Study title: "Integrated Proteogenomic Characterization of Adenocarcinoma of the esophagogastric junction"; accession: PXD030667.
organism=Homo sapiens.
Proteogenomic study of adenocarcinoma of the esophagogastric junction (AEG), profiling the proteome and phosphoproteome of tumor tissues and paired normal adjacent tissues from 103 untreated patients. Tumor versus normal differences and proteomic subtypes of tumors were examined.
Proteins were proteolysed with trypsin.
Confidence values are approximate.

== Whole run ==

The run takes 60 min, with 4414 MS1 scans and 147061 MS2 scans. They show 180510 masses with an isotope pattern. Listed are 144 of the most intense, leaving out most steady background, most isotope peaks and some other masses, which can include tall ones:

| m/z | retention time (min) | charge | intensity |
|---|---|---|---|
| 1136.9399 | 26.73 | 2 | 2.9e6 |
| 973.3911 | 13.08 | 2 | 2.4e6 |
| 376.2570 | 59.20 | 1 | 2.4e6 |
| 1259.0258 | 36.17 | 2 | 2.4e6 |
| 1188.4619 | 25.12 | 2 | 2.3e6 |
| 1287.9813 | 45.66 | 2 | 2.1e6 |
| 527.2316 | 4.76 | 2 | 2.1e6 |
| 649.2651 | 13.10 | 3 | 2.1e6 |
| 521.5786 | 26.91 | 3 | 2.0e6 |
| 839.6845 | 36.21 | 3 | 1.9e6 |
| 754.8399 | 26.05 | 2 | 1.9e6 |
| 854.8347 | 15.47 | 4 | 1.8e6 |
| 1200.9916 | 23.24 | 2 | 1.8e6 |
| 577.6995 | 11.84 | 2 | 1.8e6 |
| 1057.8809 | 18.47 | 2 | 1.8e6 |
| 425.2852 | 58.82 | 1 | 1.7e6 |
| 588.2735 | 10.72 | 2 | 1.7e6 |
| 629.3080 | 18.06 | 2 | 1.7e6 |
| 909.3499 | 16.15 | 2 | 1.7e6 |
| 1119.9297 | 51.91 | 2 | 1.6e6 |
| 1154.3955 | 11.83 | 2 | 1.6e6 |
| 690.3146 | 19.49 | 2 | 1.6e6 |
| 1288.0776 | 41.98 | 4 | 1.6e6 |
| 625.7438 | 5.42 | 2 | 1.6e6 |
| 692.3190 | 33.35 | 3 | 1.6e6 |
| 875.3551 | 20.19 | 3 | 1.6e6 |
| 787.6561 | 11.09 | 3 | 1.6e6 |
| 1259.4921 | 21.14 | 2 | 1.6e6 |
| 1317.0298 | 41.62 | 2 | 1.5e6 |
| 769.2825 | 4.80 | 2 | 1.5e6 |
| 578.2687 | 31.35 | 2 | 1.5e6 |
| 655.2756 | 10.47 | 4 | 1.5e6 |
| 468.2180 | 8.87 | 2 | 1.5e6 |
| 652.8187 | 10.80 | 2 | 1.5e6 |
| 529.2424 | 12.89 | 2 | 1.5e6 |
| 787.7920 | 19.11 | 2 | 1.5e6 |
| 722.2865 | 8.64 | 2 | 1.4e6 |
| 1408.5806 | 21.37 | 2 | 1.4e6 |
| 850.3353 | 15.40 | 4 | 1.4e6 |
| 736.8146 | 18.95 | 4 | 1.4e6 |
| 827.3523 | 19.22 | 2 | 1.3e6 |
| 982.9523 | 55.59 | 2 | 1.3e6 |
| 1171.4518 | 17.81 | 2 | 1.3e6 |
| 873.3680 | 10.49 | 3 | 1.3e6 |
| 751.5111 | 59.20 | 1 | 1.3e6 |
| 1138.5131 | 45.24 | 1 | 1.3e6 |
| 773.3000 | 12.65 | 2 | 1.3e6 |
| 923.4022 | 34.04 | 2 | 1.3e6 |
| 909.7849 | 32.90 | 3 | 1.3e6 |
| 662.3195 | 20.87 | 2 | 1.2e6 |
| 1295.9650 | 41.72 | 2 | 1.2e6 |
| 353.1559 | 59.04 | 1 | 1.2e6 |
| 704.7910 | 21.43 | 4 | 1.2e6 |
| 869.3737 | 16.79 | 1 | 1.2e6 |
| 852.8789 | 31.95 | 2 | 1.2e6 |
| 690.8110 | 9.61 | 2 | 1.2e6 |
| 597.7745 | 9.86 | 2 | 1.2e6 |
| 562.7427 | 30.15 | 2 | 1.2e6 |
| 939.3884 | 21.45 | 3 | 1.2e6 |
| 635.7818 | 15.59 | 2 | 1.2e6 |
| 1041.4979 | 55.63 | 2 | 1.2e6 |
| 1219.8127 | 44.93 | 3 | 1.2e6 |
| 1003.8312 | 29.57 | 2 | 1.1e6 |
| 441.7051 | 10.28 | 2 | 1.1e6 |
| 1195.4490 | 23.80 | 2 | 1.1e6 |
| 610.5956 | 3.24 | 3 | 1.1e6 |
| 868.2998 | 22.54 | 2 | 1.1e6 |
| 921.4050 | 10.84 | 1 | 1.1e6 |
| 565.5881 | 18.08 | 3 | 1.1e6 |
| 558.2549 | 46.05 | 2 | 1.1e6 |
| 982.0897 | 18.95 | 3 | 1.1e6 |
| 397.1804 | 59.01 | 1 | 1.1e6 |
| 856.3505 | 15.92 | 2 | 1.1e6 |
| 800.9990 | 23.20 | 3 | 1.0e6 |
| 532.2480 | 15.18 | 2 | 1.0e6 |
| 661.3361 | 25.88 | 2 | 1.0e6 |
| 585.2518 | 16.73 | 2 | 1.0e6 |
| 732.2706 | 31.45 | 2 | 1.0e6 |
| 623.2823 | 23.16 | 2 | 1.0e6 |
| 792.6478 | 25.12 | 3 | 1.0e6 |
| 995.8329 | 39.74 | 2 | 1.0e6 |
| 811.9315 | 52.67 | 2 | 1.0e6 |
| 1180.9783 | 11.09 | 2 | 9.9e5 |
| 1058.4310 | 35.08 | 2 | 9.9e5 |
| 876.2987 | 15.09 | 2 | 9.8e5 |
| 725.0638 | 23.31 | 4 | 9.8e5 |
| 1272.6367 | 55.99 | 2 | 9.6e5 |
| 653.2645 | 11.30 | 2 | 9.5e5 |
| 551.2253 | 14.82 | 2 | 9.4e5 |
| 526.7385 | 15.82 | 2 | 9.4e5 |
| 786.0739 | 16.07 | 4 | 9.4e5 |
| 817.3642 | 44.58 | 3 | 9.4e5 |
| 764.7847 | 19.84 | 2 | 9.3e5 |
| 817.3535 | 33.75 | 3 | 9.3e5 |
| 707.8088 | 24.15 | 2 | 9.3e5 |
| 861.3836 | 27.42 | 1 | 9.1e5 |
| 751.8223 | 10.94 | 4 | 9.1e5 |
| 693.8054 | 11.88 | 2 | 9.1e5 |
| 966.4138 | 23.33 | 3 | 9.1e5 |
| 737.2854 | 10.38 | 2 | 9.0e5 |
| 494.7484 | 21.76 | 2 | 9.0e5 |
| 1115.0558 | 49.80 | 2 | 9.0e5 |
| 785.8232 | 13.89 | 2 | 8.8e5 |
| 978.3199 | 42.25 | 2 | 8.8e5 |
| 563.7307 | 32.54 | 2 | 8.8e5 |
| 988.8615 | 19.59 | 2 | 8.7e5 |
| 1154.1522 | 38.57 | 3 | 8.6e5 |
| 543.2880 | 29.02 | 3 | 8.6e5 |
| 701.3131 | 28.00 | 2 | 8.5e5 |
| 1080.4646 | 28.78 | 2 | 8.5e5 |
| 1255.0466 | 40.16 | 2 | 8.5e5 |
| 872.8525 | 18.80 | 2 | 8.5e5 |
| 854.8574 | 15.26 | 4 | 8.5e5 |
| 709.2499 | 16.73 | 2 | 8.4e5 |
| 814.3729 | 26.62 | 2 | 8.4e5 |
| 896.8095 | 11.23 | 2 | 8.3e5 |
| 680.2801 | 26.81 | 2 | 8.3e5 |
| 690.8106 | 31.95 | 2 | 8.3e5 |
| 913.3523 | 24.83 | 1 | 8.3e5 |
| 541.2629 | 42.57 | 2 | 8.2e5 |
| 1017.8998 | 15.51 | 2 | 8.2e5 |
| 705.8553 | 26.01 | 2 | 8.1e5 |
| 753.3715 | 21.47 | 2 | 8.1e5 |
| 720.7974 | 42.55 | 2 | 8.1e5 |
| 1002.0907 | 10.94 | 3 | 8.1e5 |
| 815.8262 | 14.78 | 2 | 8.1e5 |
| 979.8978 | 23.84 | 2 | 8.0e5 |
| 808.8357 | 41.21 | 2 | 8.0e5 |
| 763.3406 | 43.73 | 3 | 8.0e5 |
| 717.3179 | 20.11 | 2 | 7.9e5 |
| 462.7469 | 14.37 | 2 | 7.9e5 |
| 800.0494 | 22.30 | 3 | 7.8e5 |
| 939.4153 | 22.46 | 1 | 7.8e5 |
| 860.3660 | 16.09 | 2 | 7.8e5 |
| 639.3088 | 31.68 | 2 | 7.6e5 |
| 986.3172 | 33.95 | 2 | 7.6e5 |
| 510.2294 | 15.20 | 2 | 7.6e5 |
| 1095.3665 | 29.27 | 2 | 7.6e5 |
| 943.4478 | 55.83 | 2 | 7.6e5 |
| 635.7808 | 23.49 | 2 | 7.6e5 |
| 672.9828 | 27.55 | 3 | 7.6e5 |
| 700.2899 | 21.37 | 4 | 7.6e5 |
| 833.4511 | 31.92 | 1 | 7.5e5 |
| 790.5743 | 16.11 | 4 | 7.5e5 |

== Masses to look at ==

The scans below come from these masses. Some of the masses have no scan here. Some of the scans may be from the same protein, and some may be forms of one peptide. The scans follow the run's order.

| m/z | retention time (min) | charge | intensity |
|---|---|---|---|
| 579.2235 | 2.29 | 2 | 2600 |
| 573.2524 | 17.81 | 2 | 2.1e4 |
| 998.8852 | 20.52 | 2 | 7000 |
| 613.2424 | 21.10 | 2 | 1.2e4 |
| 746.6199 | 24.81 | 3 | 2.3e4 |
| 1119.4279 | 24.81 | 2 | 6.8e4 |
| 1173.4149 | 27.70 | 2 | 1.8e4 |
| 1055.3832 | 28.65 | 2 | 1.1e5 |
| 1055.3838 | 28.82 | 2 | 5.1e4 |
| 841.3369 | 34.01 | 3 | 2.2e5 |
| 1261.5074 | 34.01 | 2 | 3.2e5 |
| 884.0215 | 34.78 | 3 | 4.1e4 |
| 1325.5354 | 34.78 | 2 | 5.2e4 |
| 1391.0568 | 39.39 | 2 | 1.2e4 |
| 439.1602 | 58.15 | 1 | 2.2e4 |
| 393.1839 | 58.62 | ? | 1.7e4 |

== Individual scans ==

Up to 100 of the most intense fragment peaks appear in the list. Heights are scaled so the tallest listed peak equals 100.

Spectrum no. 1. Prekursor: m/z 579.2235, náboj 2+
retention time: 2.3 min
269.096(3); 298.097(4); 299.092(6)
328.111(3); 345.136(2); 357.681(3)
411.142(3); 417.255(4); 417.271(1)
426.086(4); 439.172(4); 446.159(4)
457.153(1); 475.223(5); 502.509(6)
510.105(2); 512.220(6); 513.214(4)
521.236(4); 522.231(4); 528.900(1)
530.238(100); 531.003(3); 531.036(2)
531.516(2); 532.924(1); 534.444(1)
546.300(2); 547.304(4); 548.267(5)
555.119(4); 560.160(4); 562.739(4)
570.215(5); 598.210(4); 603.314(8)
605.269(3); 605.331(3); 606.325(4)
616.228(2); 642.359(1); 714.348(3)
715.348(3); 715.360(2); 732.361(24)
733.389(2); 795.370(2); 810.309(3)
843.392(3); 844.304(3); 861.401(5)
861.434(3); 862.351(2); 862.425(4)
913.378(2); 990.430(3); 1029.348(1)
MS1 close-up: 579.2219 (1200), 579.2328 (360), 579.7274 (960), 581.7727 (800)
Annotation:
y4	417.255
y5 +E	546.300
y6 +G	603.314
y7 +E	732.361
y8 +E	861.401
y9 +E	990.430
b3 +S[+79.9663]EE	426.086
y7-H2O	714.348
y7-NH3	715.348
y7-H2O(2+)	357.681
y8-H2O	843.392
b3-H3PO4	328.111
b4-H3PO4	457.153
b9-H3PO4	913.378
precursor-H3PO4(2+)	530.238
precursor-H2O(2+)	570.215
Possible sequences: {"S[+79.9663]EEEGEGGRK": "99%"}
Source protein: Histone deacetylase 1 (HDAC1, Q13547)

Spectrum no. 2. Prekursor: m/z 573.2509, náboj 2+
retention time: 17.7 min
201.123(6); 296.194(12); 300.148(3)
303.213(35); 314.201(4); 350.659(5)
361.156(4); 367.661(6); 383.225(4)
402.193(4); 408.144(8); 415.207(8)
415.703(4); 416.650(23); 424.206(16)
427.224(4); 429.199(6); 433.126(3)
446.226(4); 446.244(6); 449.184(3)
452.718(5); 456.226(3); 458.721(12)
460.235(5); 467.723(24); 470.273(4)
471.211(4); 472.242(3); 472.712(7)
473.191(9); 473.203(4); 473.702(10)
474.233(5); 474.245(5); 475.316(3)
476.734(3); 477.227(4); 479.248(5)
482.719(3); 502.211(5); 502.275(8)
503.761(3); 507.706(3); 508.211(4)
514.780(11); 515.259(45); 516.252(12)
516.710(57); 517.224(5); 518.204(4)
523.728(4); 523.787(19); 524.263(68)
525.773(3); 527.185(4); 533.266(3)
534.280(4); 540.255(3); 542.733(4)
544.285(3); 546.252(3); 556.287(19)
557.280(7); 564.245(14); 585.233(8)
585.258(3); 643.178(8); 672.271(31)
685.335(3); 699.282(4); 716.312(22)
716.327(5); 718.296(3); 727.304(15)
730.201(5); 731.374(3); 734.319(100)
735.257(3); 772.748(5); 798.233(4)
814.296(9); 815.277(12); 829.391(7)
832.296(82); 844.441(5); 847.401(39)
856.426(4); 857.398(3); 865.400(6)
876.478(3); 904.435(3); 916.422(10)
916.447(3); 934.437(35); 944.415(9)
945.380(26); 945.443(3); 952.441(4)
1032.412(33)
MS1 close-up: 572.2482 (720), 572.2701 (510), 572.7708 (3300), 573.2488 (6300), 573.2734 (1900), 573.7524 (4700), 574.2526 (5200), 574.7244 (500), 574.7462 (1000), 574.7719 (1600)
Annotation:
y2 +KR	303.213
y4 +S[+79.9663]D	585.233
y5 +S	672.271
y6 +C[+57.0215]	832.296
y6(2+)	416.650
y7 +I	945.380
y7(2+)	473.191
y8 +S	1032.412
y8(2+)	516.710
b2 +IS	201.123
b3 +I	314.201
b4 +C[+57.0215]	474.233
y6-H3PO4	734.319
y6-H2O	814.296
y6-NH3	815.277
y6-H3PO4(2+)	367.661
y6-NH3(2+)	408.144
y7-H3PO4	847.401
y7-H3PO4(2+)	424.206
y8-H3PO4	934.437
y8-H3PO4(2+)	467.723
y8-H2O(2+)	507.706
b3-H2O	296.194
b4-H2O	456.226
a4	446.244
precursor-H3PO4(2+)	524.263
precursor-H2O(2+)	564.245
Possible sequences: {"ISIC[+57.0215]SS[+79.9663]DKR": "98%"}
Source protein: Histone deacetylase 1 (HDAC1, Q13547)

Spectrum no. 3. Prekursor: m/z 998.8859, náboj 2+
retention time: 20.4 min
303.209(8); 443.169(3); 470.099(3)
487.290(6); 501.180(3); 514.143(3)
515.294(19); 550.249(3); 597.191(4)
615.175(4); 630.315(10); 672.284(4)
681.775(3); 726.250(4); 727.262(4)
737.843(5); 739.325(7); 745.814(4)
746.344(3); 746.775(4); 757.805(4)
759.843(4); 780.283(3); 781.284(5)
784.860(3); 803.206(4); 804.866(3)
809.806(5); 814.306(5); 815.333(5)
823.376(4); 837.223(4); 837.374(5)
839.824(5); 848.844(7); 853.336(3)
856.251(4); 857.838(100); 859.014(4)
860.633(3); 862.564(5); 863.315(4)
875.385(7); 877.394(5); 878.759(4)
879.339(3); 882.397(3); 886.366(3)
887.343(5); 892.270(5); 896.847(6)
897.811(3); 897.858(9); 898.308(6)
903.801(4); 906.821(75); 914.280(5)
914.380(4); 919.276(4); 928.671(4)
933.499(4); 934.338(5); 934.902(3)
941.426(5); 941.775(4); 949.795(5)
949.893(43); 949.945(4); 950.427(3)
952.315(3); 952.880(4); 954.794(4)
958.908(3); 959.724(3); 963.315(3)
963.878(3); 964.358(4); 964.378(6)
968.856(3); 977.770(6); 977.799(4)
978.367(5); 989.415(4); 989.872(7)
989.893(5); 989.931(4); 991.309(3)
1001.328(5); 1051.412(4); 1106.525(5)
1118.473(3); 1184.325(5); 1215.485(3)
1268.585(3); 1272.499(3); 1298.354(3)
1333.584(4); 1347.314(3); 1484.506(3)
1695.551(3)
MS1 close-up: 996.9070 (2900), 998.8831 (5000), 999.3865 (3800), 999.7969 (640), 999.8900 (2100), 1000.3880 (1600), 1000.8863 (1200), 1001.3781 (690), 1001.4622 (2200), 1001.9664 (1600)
Annotation:
y2 +KR	303.209
y4 +PD	515.294
y5 +D	630.315
y8 +DED	989.415
y9 +E	1118.473
y15(2+)	906.821
y10-H2O	1215.485
y11-H2O	1272.499
y15-H3PO4(2+)	857.838
y15-H2O(2+)	897.811
y15-NH3(2+)	898.308
y16-H3PO4(2+)	914.380
precursor-H3PO4(2+)	949.893
precursor-H2O(2+)	989.872
Possible sequences: {"AIPEES[+79.9663]GDEDEDDPDKR": "60%", "none of these": "40%"}
Source protein: Histone deacetylase 1 (HDAC1, Q13547), if the peptide is right

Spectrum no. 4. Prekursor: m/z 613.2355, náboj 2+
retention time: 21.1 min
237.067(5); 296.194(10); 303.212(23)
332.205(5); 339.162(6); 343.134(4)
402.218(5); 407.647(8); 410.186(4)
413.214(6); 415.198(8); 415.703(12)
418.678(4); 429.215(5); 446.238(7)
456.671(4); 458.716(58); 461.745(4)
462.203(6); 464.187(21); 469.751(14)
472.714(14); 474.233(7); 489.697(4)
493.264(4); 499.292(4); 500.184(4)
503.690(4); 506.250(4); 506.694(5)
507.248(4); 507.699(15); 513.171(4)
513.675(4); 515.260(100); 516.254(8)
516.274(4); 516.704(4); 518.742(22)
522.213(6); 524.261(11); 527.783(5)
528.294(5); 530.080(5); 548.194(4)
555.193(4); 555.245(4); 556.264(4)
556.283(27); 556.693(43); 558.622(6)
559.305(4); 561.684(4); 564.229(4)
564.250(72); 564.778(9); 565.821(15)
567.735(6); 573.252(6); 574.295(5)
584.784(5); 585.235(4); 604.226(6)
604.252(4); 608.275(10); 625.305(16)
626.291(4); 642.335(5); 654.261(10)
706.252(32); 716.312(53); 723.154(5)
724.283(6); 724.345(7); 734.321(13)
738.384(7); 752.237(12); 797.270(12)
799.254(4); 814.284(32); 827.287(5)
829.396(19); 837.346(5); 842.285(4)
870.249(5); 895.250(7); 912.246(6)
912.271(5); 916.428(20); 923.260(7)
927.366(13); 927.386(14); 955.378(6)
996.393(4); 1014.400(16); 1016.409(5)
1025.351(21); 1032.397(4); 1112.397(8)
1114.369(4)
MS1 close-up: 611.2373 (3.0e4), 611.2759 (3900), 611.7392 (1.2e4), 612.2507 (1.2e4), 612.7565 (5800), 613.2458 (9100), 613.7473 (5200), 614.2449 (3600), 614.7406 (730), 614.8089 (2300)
Against scan 2, this peptide measures about 79.97 Da heavier. Recurring here: that scan's b4, y2 and y4. Shifted by that mass, divided by the ion's charge: scan 2's y5 to 752.237, y6 to 912.271, y7 to 1025.351, y7(2+) to 513.171, y8 to 1112.397.
Annotation:
y2 +KR	303.212
y4 +S[+79.9663]D	585.235
y5 +S[+79.9663]	752.237
y6 +C[+57.0215]	912.271
y7 +I	1025.351
y7(2+)	513.171
y8 +S	1112.397
y8(2+)	556.693
b4	474.233
b7 +S[+79.9663]S[+79.9663]D	923.260
y5-H3PO4	654.261
y6-H3PO4	814.284
y6-NH3	895.250
y6-H3PO4(2+)	407.647
y7-H3PO4	927.366
y7-H3PO4(2+)	464.187
y8-H3PO4	1014.400
y8-H3PO4(2+)	507.699
b3-H2O	296.194
a4	446.238
precursor-H3PO4(2+)	564.250
precursor-H2O(2+)	604.226
y7(2+) M+1	513.675
Possible sequences: {"ISIC[+57.0215]S[+79.9663]S[+79.9663]DKR": "99%"}
Source protein: Histone deacetylase 1 (HDAC1, Q13547)

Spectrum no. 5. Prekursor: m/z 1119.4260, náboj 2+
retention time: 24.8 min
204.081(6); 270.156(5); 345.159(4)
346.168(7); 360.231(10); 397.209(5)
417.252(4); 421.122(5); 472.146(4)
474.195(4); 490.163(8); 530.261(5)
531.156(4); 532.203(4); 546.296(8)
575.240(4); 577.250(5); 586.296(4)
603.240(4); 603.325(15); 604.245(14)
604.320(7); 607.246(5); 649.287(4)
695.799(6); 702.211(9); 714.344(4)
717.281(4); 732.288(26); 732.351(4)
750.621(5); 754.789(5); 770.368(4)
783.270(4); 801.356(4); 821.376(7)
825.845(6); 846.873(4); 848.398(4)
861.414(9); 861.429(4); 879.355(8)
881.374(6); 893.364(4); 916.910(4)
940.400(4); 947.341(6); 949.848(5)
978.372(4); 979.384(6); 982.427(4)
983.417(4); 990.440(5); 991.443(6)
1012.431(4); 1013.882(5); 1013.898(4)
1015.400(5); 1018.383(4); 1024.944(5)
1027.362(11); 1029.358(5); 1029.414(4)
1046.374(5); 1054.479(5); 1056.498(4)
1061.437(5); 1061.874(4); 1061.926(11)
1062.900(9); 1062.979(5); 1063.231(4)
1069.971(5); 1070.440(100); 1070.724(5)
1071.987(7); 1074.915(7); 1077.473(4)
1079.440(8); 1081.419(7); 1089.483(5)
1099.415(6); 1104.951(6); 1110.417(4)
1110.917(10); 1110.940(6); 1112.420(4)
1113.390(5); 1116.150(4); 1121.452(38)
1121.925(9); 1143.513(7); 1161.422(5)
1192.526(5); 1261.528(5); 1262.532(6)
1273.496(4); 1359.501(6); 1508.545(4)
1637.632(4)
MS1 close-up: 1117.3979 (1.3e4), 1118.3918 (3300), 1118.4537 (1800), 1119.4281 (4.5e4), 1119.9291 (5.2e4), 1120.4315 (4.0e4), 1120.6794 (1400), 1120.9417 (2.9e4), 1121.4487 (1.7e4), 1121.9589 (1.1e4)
Compared with scan 1, the neutral mass is about 1080.40 Da heavier. Shared peaks include that scan's y4, y5, y6, y7, y8 and y9.
Annotation:
y3 +GRK	360.231
y4 +G	417.252
y5 +E	546.296
y6 +G	603.325
y7 +E	732.351
y8 +E	861.414
y9 +E	990.440
y10 +S	1077.473
y11 +D	1192.526
y12 +S[+79.9663]	1359.501
y16(2+)	947.341
y17(2+) +C[+57.0215]	1027.362
y18(2+) +A	1062.900
b3 +IAC[+57.0215]	345.159
b4 +E	474.195
b5 +E	603.240
b6 +E	732.288
b7 +F	879.355
b8 +S[+79.9663]	1046.374
y6-NH3	586.296
y7-H2O	714.344
y12-H3PO4	1261.528
y17-H3PO4(2+)	978.372
y17-H2O(2+)	1018.383
y18-H3PO4(2+)	1013.898
precursor-H3PO4(2+)	1070.440
precursor-H2O(2+)	1110.417
precursor-NH3(2+)	1110.917
y9 M+1	991.443
y12-H3PO4 M+1	1262.532
Possible sequences: {"IAC[+57.0215]EEEFS[+79.9663]DSEEEGEGGRK": "85%", "IAC[+57.0215]EEEFSDS[+79.9663]EEEGEGGRK": "10%"}
The peaks do not settle the modification site.
Source protein: Histone deacetylase 1 (HDAC1, Q13547)

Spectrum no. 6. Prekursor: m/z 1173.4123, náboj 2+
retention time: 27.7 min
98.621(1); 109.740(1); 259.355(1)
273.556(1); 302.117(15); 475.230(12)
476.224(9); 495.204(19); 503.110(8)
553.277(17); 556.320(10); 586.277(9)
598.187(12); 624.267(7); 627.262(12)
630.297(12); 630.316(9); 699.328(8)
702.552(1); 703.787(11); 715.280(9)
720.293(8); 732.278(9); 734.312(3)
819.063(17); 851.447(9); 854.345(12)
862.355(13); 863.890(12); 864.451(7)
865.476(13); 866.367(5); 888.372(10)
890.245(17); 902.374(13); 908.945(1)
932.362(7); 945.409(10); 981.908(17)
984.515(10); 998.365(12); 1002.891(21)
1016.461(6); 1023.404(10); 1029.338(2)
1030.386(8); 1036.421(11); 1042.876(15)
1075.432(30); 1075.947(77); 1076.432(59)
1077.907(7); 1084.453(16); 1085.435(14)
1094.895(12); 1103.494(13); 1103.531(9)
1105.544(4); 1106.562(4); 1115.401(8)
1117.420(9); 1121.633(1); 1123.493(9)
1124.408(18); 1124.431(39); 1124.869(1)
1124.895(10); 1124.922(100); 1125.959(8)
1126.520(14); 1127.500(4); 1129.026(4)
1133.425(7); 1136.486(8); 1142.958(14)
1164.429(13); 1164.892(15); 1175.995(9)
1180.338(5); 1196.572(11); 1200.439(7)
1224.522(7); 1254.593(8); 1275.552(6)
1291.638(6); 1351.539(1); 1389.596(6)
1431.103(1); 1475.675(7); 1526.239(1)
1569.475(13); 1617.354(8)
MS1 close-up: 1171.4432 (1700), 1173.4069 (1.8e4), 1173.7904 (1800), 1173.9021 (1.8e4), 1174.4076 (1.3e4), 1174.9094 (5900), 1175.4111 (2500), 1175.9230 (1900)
Annotation:
y5	475.230
y8 +EEE	862.355
y9 +S[+79.9663]	1029.338
b5	630.297
b7 +EE	888.372
y7-H2O	715.280
y13-H2O	1569.475
precursor-H3PO4(2+)	1124.431
precursor-H2O(2+)	1164.429
precursor-NH3(2+)	1164.892
Possible sequences: {"RIAC[+57.0215]EEEFS[+79.9663]DS[+79.9663]EEEGEGGR": "90%"}
Source protein: Histone deacetylase 1 (HDAC1, Q13547)

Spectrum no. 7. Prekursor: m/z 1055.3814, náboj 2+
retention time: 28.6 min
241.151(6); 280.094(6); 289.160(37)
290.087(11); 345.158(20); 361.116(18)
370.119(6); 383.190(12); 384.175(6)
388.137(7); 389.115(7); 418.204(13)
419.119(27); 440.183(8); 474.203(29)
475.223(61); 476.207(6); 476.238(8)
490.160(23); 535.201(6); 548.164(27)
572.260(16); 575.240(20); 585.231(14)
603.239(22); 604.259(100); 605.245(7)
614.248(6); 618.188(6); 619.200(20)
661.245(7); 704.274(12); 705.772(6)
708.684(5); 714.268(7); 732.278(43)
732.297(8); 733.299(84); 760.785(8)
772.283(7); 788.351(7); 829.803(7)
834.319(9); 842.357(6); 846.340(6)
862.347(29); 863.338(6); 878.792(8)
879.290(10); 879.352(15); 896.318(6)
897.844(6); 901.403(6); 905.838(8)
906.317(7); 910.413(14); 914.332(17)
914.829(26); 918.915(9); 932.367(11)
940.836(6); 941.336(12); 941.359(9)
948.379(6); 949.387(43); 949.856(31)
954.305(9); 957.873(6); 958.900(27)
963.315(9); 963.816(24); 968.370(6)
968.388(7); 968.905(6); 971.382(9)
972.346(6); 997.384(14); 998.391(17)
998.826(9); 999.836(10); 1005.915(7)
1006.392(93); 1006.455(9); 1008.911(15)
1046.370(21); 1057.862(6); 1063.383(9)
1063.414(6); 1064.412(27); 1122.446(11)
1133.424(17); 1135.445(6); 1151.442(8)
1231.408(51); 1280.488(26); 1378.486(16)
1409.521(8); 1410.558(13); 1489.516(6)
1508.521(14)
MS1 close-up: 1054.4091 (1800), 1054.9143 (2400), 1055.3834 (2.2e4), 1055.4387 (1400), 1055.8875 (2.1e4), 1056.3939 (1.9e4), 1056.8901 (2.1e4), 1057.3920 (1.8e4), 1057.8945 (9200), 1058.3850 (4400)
Relative to scan 5, the neutral mass is about 128.09 Da lighter. Shared peaks include that scan's b3, b4, b5, b6, b7 and b8. Moved by the same mass: scan 5's y4 to 289.160 (y3 here), y5 to 418.204 (y4 here), y7 to 604.259 (y6 here), y9 to 862.347 (y8 here), y10 to 949.387 (y9 here).
Annotation:
y3 +GGR	289.160
y4 +E	418.204
y5 +G	475.223
y6 +E	604.259
y7 +E	733.299
y8 +E	862.347
y9 +S	949.387
y10 +D	1064.412
y11 +S[+79.9663]	1231.408
y12 +F	1378.486
y16(2+)	963.315
y17(2+) +A	998.826
b3 +IAC[+57.0215]	345.158
b4 +E	474.203
b5 +E	603.239
b6 +E	732.278
b7 +F	879.352
b8 +S[+79.9663]	1046.370
y9-NH3	932.367
y11-H3PO4	1133.424
y12-H3PO4	1280.488
y13-H3PO4	1409.521
y13-H2O	1489.516
y15-H3PO4(2+)	834.319
y16-H3PO4(2+)	914.332
y16-H2O(2+)	954.305
y17-H3PO4(2+)	949.856
b5-H2O	585.231
b6-H2O	714.268
b8-H3PO4	948.379
b9-H3PO4	1063.414
precursor-H3PO4(2+)	1006.392
internal AC[+57.0215]E	361.116
internal C[+57.0215]EE	419.119
internal AC[+57.0215]EE	490.160
internal EEEF	535.201
internal C[+57.0215]EEE	548.164
y16-H3PO4(2+) M+1	914.829
Possible sequences: {"IAC[+57.0215]EEEFS[+79.9663]DSEEEGEGGR": "99%"}
Source protein: Histone deacetylase 1 (HDAC1, Q13547)

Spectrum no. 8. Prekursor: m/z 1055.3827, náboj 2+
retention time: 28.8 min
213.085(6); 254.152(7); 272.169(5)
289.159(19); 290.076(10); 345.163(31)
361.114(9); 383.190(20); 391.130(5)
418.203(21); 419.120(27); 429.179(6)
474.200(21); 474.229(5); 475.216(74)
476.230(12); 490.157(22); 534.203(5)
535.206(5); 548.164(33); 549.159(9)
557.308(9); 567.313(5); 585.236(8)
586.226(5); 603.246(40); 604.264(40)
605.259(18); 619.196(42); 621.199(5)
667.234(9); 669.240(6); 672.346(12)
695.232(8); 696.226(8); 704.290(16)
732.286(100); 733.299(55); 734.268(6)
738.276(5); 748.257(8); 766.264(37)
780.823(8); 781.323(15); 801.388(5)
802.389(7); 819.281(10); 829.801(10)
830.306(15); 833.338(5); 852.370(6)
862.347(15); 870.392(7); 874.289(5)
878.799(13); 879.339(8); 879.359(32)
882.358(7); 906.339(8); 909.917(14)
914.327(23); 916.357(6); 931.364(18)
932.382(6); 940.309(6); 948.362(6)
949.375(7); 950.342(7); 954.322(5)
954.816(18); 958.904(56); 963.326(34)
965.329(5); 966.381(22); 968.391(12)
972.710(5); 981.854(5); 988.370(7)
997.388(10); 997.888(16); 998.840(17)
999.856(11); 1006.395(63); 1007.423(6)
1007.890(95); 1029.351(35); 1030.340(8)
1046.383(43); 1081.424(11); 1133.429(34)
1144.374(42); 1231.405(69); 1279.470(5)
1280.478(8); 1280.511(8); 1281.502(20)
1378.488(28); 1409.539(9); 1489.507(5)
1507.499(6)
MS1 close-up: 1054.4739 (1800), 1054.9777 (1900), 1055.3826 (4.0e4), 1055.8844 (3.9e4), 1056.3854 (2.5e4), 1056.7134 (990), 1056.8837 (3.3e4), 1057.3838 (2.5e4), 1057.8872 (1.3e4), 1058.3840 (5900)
Same precursor as scan 7 and at about the same time. A modification may sit on another residue here, which would move the fragments between the two sites. Recurring here: scan 7's y4, y6, y7, y8, y11, y12, y16(2+) and y17(2+).
Annotation:
y3 +GGR	289.159
y4 +E	418.203
y6 +EG	604.264
y7 +E	733.299
y8 +E	862.347
y9 +S[+79.9663]	1029.351
y10 +D	1144.374
y11 +S	1231.405
y12 +F	1378.488
y13 +E	1507.499
y16(2+) +C[+57.0215]EE	963.326
y17(2+) +A	998.840
b3 +IAC[+57.0215]	345.163
b4 +E	474.200
b5 +E	603.246
b6 +E	732.286
b7 +F	879.359
b8 +S	966.381
b9 +D	1081.424
y9-H3PO4	931.364
y11-H3PO4	1133.429
y12-H3PO4	1280.511
y13-H3PO4	1409.539
y13-H2O	1489.507
y15-H2O(2+)	874.289
y16-H3PO4(2+)	914.327
y16-H2O(2+)	954.322
y16-NH3(2+)	954.816
b5-H2O	585.236
b8-H2O	948.362
b11-H3PO4	1279.470
a6	704.290
precursor-H3PO4(2+)	1006.395
precursor-H2O(2+)	1046.383
internal AC[+57.0215]E	361.114
internal C[+57.0215]EE	419.120
internal AC[+57.0215]EE	490.157
internal C[+57.0215]EEE	548.164
b11-H3PO4 M+1	1280.478
Possible sequences: {"IAC[+57.0215]EEEFSDS[+79.9663]EEEGEGGR": "99%"}
Source protein: Histone deacetylase 1 (HDAC1, Q13547)

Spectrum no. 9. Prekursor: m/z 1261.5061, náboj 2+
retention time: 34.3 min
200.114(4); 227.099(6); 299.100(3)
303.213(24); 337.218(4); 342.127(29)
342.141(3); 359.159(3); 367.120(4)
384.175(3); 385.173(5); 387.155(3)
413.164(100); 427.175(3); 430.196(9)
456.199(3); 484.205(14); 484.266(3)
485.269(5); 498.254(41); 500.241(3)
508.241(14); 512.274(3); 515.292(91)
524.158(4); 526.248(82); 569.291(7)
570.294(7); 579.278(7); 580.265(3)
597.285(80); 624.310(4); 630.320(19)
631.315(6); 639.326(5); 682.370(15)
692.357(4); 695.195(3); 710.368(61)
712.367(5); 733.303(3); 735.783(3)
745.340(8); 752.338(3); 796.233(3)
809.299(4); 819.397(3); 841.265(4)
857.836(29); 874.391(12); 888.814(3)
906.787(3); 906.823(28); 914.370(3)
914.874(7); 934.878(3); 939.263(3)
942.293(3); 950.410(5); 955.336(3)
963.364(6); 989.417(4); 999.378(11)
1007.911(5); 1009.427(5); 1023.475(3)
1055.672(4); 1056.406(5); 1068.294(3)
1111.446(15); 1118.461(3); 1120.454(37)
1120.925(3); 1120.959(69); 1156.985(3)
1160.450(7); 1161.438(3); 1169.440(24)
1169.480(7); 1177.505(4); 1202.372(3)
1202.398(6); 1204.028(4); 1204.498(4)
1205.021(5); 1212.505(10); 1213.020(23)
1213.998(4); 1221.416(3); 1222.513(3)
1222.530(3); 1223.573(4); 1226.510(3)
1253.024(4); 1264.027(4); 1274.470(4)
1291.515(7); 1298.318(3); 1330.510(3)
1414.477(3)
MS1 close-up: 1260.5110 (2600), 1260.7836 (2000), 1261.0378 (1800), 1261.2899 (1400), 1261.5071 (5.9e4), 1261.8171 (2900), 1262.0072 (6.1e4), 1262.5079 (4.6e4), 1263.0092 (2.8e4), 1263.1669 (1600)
Annotation:
y2 +KR	303.213
y4 +PD	515.292
y5 +D	630.320
y6 +D	745.340
y7 +E	874.391
y8 +D	989.417
y9 +E	1118.461
y15(2+)	906.823
y16(2+) +I	963.364
y18(2+) +DA	1056.406
y19(2+) +E	1120.925
y20(2+) +P	1169.440
b5	526.248
b6 +A	597.285
b7 +I	710.368
y14-H3PO4(2+)	809.299
y15-H3PO4(2+)	857.836
y16-H3PO4(2+)	914.370
y20-H3PO4(2+)	1120.454
y20-H2O(2+)	1160.450
b5-H2O	508.241
b6-H2O	579.278
b7-H2O	692.357
a5	498.254
a6	569.291
a7	682.370
precursor-H3PO4(2+)	1212.505
internal PED	342.127
internal PEDA	413.164
y20-H3PO4(2+) M+1	1120.959
Possible sequences: {"AIPEDAIPEES[+79.9663]GDEDEDDPDKR": "99%"}
Source protein: Histone deacetylase 1 (HDAC1, Q13547)

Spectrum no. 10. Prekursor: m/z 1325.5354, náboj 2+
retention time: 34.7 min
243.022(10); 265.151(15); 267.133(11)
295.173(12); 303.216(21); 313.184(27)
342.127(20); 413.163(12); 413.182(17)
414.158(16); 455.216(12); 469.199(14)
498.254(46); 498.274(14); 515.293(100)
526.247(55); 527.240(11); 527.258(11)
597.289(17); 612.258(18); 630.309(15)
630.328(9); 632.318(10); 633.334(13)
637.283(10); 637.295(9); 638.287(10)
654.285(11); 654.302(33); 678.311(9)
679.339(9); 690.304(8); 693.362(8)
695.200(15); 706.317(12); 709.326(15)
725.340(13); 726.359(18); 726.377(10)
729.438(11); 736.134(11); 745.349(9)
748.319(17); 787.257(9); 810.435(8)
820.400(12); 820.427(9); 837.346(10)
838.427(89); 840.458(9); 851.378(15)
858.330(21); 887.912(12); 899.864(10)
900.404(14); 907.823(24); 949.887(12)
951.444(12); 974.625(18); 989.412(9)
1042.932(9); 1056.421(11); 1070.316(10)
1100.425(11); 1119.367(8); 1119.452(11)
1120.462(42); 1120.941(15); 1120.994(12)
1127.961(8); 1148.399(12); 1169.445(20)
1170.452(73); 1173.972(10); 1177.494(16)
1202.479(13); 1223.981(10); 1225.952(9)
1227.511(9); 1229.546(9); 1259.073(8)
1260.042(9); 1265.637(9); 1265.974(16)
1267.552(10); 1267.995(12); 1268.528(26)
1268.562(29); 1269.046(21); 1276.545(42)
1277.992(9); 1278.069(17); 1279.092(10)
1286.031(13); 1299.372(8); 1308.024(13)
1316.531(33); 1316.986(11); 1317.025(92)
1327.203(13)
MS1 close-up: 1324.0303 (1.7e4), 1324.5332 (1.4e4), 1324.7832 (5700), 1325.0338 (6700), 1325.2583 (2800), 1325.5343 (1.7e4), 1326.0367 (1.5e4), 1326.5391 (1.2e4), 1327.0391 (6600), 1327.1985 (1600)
Compared with scan 9, this peptide measures about 128.06 Da heavier. The peaks in common include that scan's y2, y4, y5, y6, y8, y19(2+) and y20(2+). Moved by the same mass: scan 9's b5 to 654.302 (b6 here), b6 to 725.340 (b7 here), b7 to 838.427 (b8 here).
Annotation:
y2 +KR	303.216
y4 +PD	515.293
y5 +D	630.328
y6 +D	745.349
y8 +DE	989.412
y19(2+)	1120.941
y20(2+) +P	1169.445
b3 +QAI	313.184
b6 +PED	654.302
b7 +A	725.340
b8 +I	838.427
y4-NH3	498.274
y17-H3PO4(2+)	949.887
y20-H3PO4(2+)	1120.462
b3-H2O	295.173
b6-NH3	637.283
b8-H2O	820.427
a8	810.435
precursor-H3PO4(2+)	1276.545
precursor-H2O(2+)	1316.531
precursor-NH3(2+)	1317.025
internal PED	342.127
internal PEDA	413.163
internal IPED	455.216
internal PEDAI	526.247
Possible sequences: {"QAIPEDAIPEES[+79.9663]GDEDEDDPDKR": "85%", "none of these": "15%"}
Source protein: Histone deacetylase 1 (HDAC1, Q13547)

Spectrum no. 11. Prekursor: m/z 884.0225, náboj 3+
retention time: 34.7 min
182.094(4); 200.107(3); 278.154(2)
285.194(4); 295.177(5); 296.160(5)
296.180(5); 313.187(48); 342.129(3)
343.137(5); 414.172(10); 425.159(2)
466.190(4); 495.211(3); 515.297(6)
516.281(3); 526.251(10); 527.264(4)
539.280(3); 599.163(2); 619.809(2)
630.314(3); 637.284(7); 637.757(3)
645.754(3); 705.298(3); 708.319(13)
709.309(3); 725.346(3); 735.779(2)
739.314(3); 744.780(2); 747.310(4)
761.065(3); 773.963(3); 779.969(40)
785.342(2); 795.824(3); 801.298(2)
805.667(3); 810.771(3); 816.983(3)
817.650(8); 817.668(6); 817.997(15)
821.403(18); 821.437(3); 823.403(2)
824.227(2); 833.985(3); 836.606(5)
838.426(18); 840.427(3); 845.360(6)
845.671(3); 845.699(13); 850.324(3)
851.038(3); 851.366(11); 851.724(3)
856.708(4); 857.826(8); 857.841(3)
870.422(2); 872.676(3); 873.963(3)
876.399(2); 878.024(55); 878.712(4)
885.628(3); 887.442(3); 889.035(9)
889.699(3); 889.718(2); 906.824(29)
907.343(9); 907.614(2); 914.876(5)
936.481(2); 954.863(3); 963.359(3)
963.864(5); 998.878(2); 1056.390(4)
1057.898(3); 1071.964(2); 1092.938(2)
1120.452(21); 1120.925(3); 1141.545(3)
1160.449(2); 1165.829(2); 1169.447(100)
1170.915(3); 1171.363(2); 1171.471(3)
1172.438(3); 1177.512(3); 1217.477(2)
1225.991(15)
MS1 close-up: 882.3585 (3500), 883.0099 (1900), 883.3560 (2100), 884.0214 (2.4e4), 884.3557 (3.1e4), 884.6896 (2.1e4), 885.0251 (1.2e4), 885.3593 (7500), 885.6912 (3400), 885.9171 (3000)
Same neutral mass as scan 10, in a different charge state and at about the same time. Recurring here: that scan's b3, b7, b8, y4, y5, y19(2+) and y20(2+).
Annotation:
y4	515.297
y5 +D	630.314
y8(2+) +DED	495.211
y11(2+) +GDE	645.754
y15(2+)	906.824
y16(2+) +I	963.359
y17(2+) +A	998.878
y18(2+) +D	1056.390
y19(2+) +E	1120.925
y20(2+) +P	1169.447
y20(3+)	779.969
y21(2+) +I	1225.991
b3 +QAI	313.187
b5 +PE	539.280
b7 +DA	725.346
b8 +I	838.426
y13-H3PO4(2+)	744.780
y15-H3PO4(2+)	857.841
y16-NH3(2+)	954.863
y20-H3PO4(2+)	1120.452
y20-H2O(2+)	1160.449
y21-NH3(2+)	1217.477
b2-H2O	182.094
b3-H2O	295.177
b3-NH3	296.160
b6-NH3	637.284
b7-NH3	708.319
b8-NH3	821.403
a3	285.194
precursor-H3PO4(3+)	851.366
precursor-H2O(3+)	878.024
internal PED	342.129
internal PEDAI	526.251
y16(2+) M+1	963.864
Possible sequences: {"QAIPEDAIPEES[+79.9663]GDEDEDDPDKR": "99%"}
Source protein: Histone deacetylase 1 (HDAC1, Q13547)

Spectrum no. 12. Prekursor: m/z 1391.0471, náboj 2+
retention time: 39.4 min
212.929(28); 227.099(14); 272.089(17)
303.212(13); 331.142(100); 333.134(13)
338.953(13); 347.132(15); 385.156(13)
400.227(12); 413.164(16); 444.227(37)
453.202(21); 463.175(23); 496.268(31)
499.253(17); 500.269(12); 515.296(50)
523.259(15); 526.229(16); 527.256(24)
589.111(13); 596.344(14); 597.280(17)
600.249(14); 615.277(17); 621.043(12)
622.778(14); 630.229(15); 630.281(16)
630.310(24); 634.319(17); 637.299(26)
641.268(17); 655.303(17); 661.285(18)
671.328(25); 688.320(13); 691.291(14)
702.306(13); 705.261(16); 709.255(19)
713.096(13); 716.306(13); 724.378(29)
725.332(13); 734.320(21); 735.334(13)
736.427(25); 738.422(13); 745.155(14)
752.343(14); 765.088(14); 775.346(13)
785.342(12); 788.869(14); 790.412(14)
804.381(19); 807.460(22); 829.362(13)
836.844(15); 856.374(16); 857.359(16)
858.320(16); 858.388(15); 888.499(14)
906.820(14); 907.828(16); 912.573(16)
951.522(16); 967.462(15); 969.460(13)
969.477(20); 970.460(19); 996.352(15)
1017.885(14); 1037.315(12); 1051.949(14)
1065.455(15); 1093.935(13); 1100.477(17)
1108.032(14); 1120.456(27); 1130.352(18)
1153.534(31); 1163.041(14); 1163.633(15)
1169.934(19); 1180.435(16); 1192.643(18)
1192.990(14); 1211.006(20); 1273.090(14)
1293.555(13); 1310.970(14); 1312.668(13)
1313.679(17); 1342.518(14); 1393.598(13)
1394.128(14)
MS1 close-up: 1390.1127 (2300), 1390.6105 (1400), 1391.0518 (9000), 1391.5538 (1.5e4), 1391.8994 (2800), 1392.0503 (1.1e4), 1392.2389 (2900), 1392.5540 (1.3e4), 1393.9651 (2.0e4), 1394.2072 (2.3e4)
Against scan 10, this peptide measures about 131.02 Da heavier. Recurring here: that scan's y2 and y4. Moved by the same mass: that scan's b6 to 785.342 (b7 here), b7 to 856.374 (b8 here).
Annotation:
y2 +KR	303.212
y4 +PD	515.296
y5 +D	630.310
y15(2+)	906.820
b3 +MQA	331.142
b4 +I	444.227
b7 +PED	785.342
b8 +A	856.374
b9 +I	969.477
y3-H2O	400.227
y7-NH3	857.359
y20-H3PO4(2+)	1120.456
b5-H2O	523.259
b13-H3PO4	1393.598
Possible sequences: {"MQAIPEDAIPEES[+79.9663]GDEDEDDPDKR": "80%", "none of these": "20%"}
Source protein: Histone deacetylase 1 (HDAC1, Q13547), if the peptide is right

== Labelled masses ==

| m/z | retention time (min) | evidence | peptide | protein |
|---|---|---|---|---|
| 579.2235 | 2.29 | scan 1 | S[+79.9663]EEEGEGGRK | HDAC1 |
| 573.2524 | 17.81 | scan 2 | ISIC[+57.0215]SS[+79.9663]DKR | HDAC1 |
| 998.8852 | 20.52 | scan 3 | AIPEES[+79.9663]GDEDEDDPDKR (uncertain) | HDAC1, if the peptide is right |
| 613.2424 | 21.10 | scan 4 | ISIC[+57.0215]S[+79.9663]S[+79.9663]DKR | HDAC1 |
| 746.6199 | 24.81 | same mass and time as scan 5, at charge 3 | IAC[+57.0215]EEEFS[+79.9663]DSEEEGEGGRK (site uncertain) | HDAC1 |
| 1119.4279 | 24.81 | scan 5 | IAC[+57.0215]EEEFS[+79.9663]DSEEEGEGGRK (site uncertain) | HDAC1 |
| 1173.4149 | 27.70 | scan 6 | RIAC[+57.0215]EEEFS[+79.9663]DS[+79.9663]EEEGEGGR | HDAC1 |
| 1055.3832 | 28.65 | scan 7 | IAC[+57.0215]EEEFS[+79.9663]DSEEEGEGGR | HDAC1 |
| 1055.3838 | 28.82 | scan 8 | IAC[+57.0215]EEEFSDS[+79.9663]EEEGEGGR | HDAC1 |
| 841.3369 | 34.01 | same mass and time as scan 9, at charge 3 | AIPEDAIPEES[+79.9663]GDEDEDDPDKR | HDAC1 |
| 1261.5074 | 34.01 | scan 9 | AIPEDAIPEES[+79.9663]GDEDEDDPDKR | HDAC1 |
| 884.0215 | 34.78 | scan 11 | QAIPEDAIPEES[+79.9663]GDEDEDDPDKR | HDAC1 |
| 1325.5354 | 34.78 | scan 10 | QAIPEDAIPEES[+79.9663]GDEDEDDPDKR | HDAC1 |
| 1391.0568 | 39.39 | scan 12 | MQAIPEDAIPEES[+79.9663]GDEDEDDPDKR (uncertain) | HDAC1, if the peptide is right |
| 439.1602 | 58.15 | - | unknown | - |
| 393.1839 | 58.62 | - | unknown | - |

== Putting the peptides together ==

- Scans 1, 2, 4, 5, 6, 7, 8, 9, 10 and 11: 7 peptides of Histone deacetylase 1 (HDAC1, Q13547). These scans cover residues 382-432 of its 482 residues. Scans 3 and 12 may belong here too.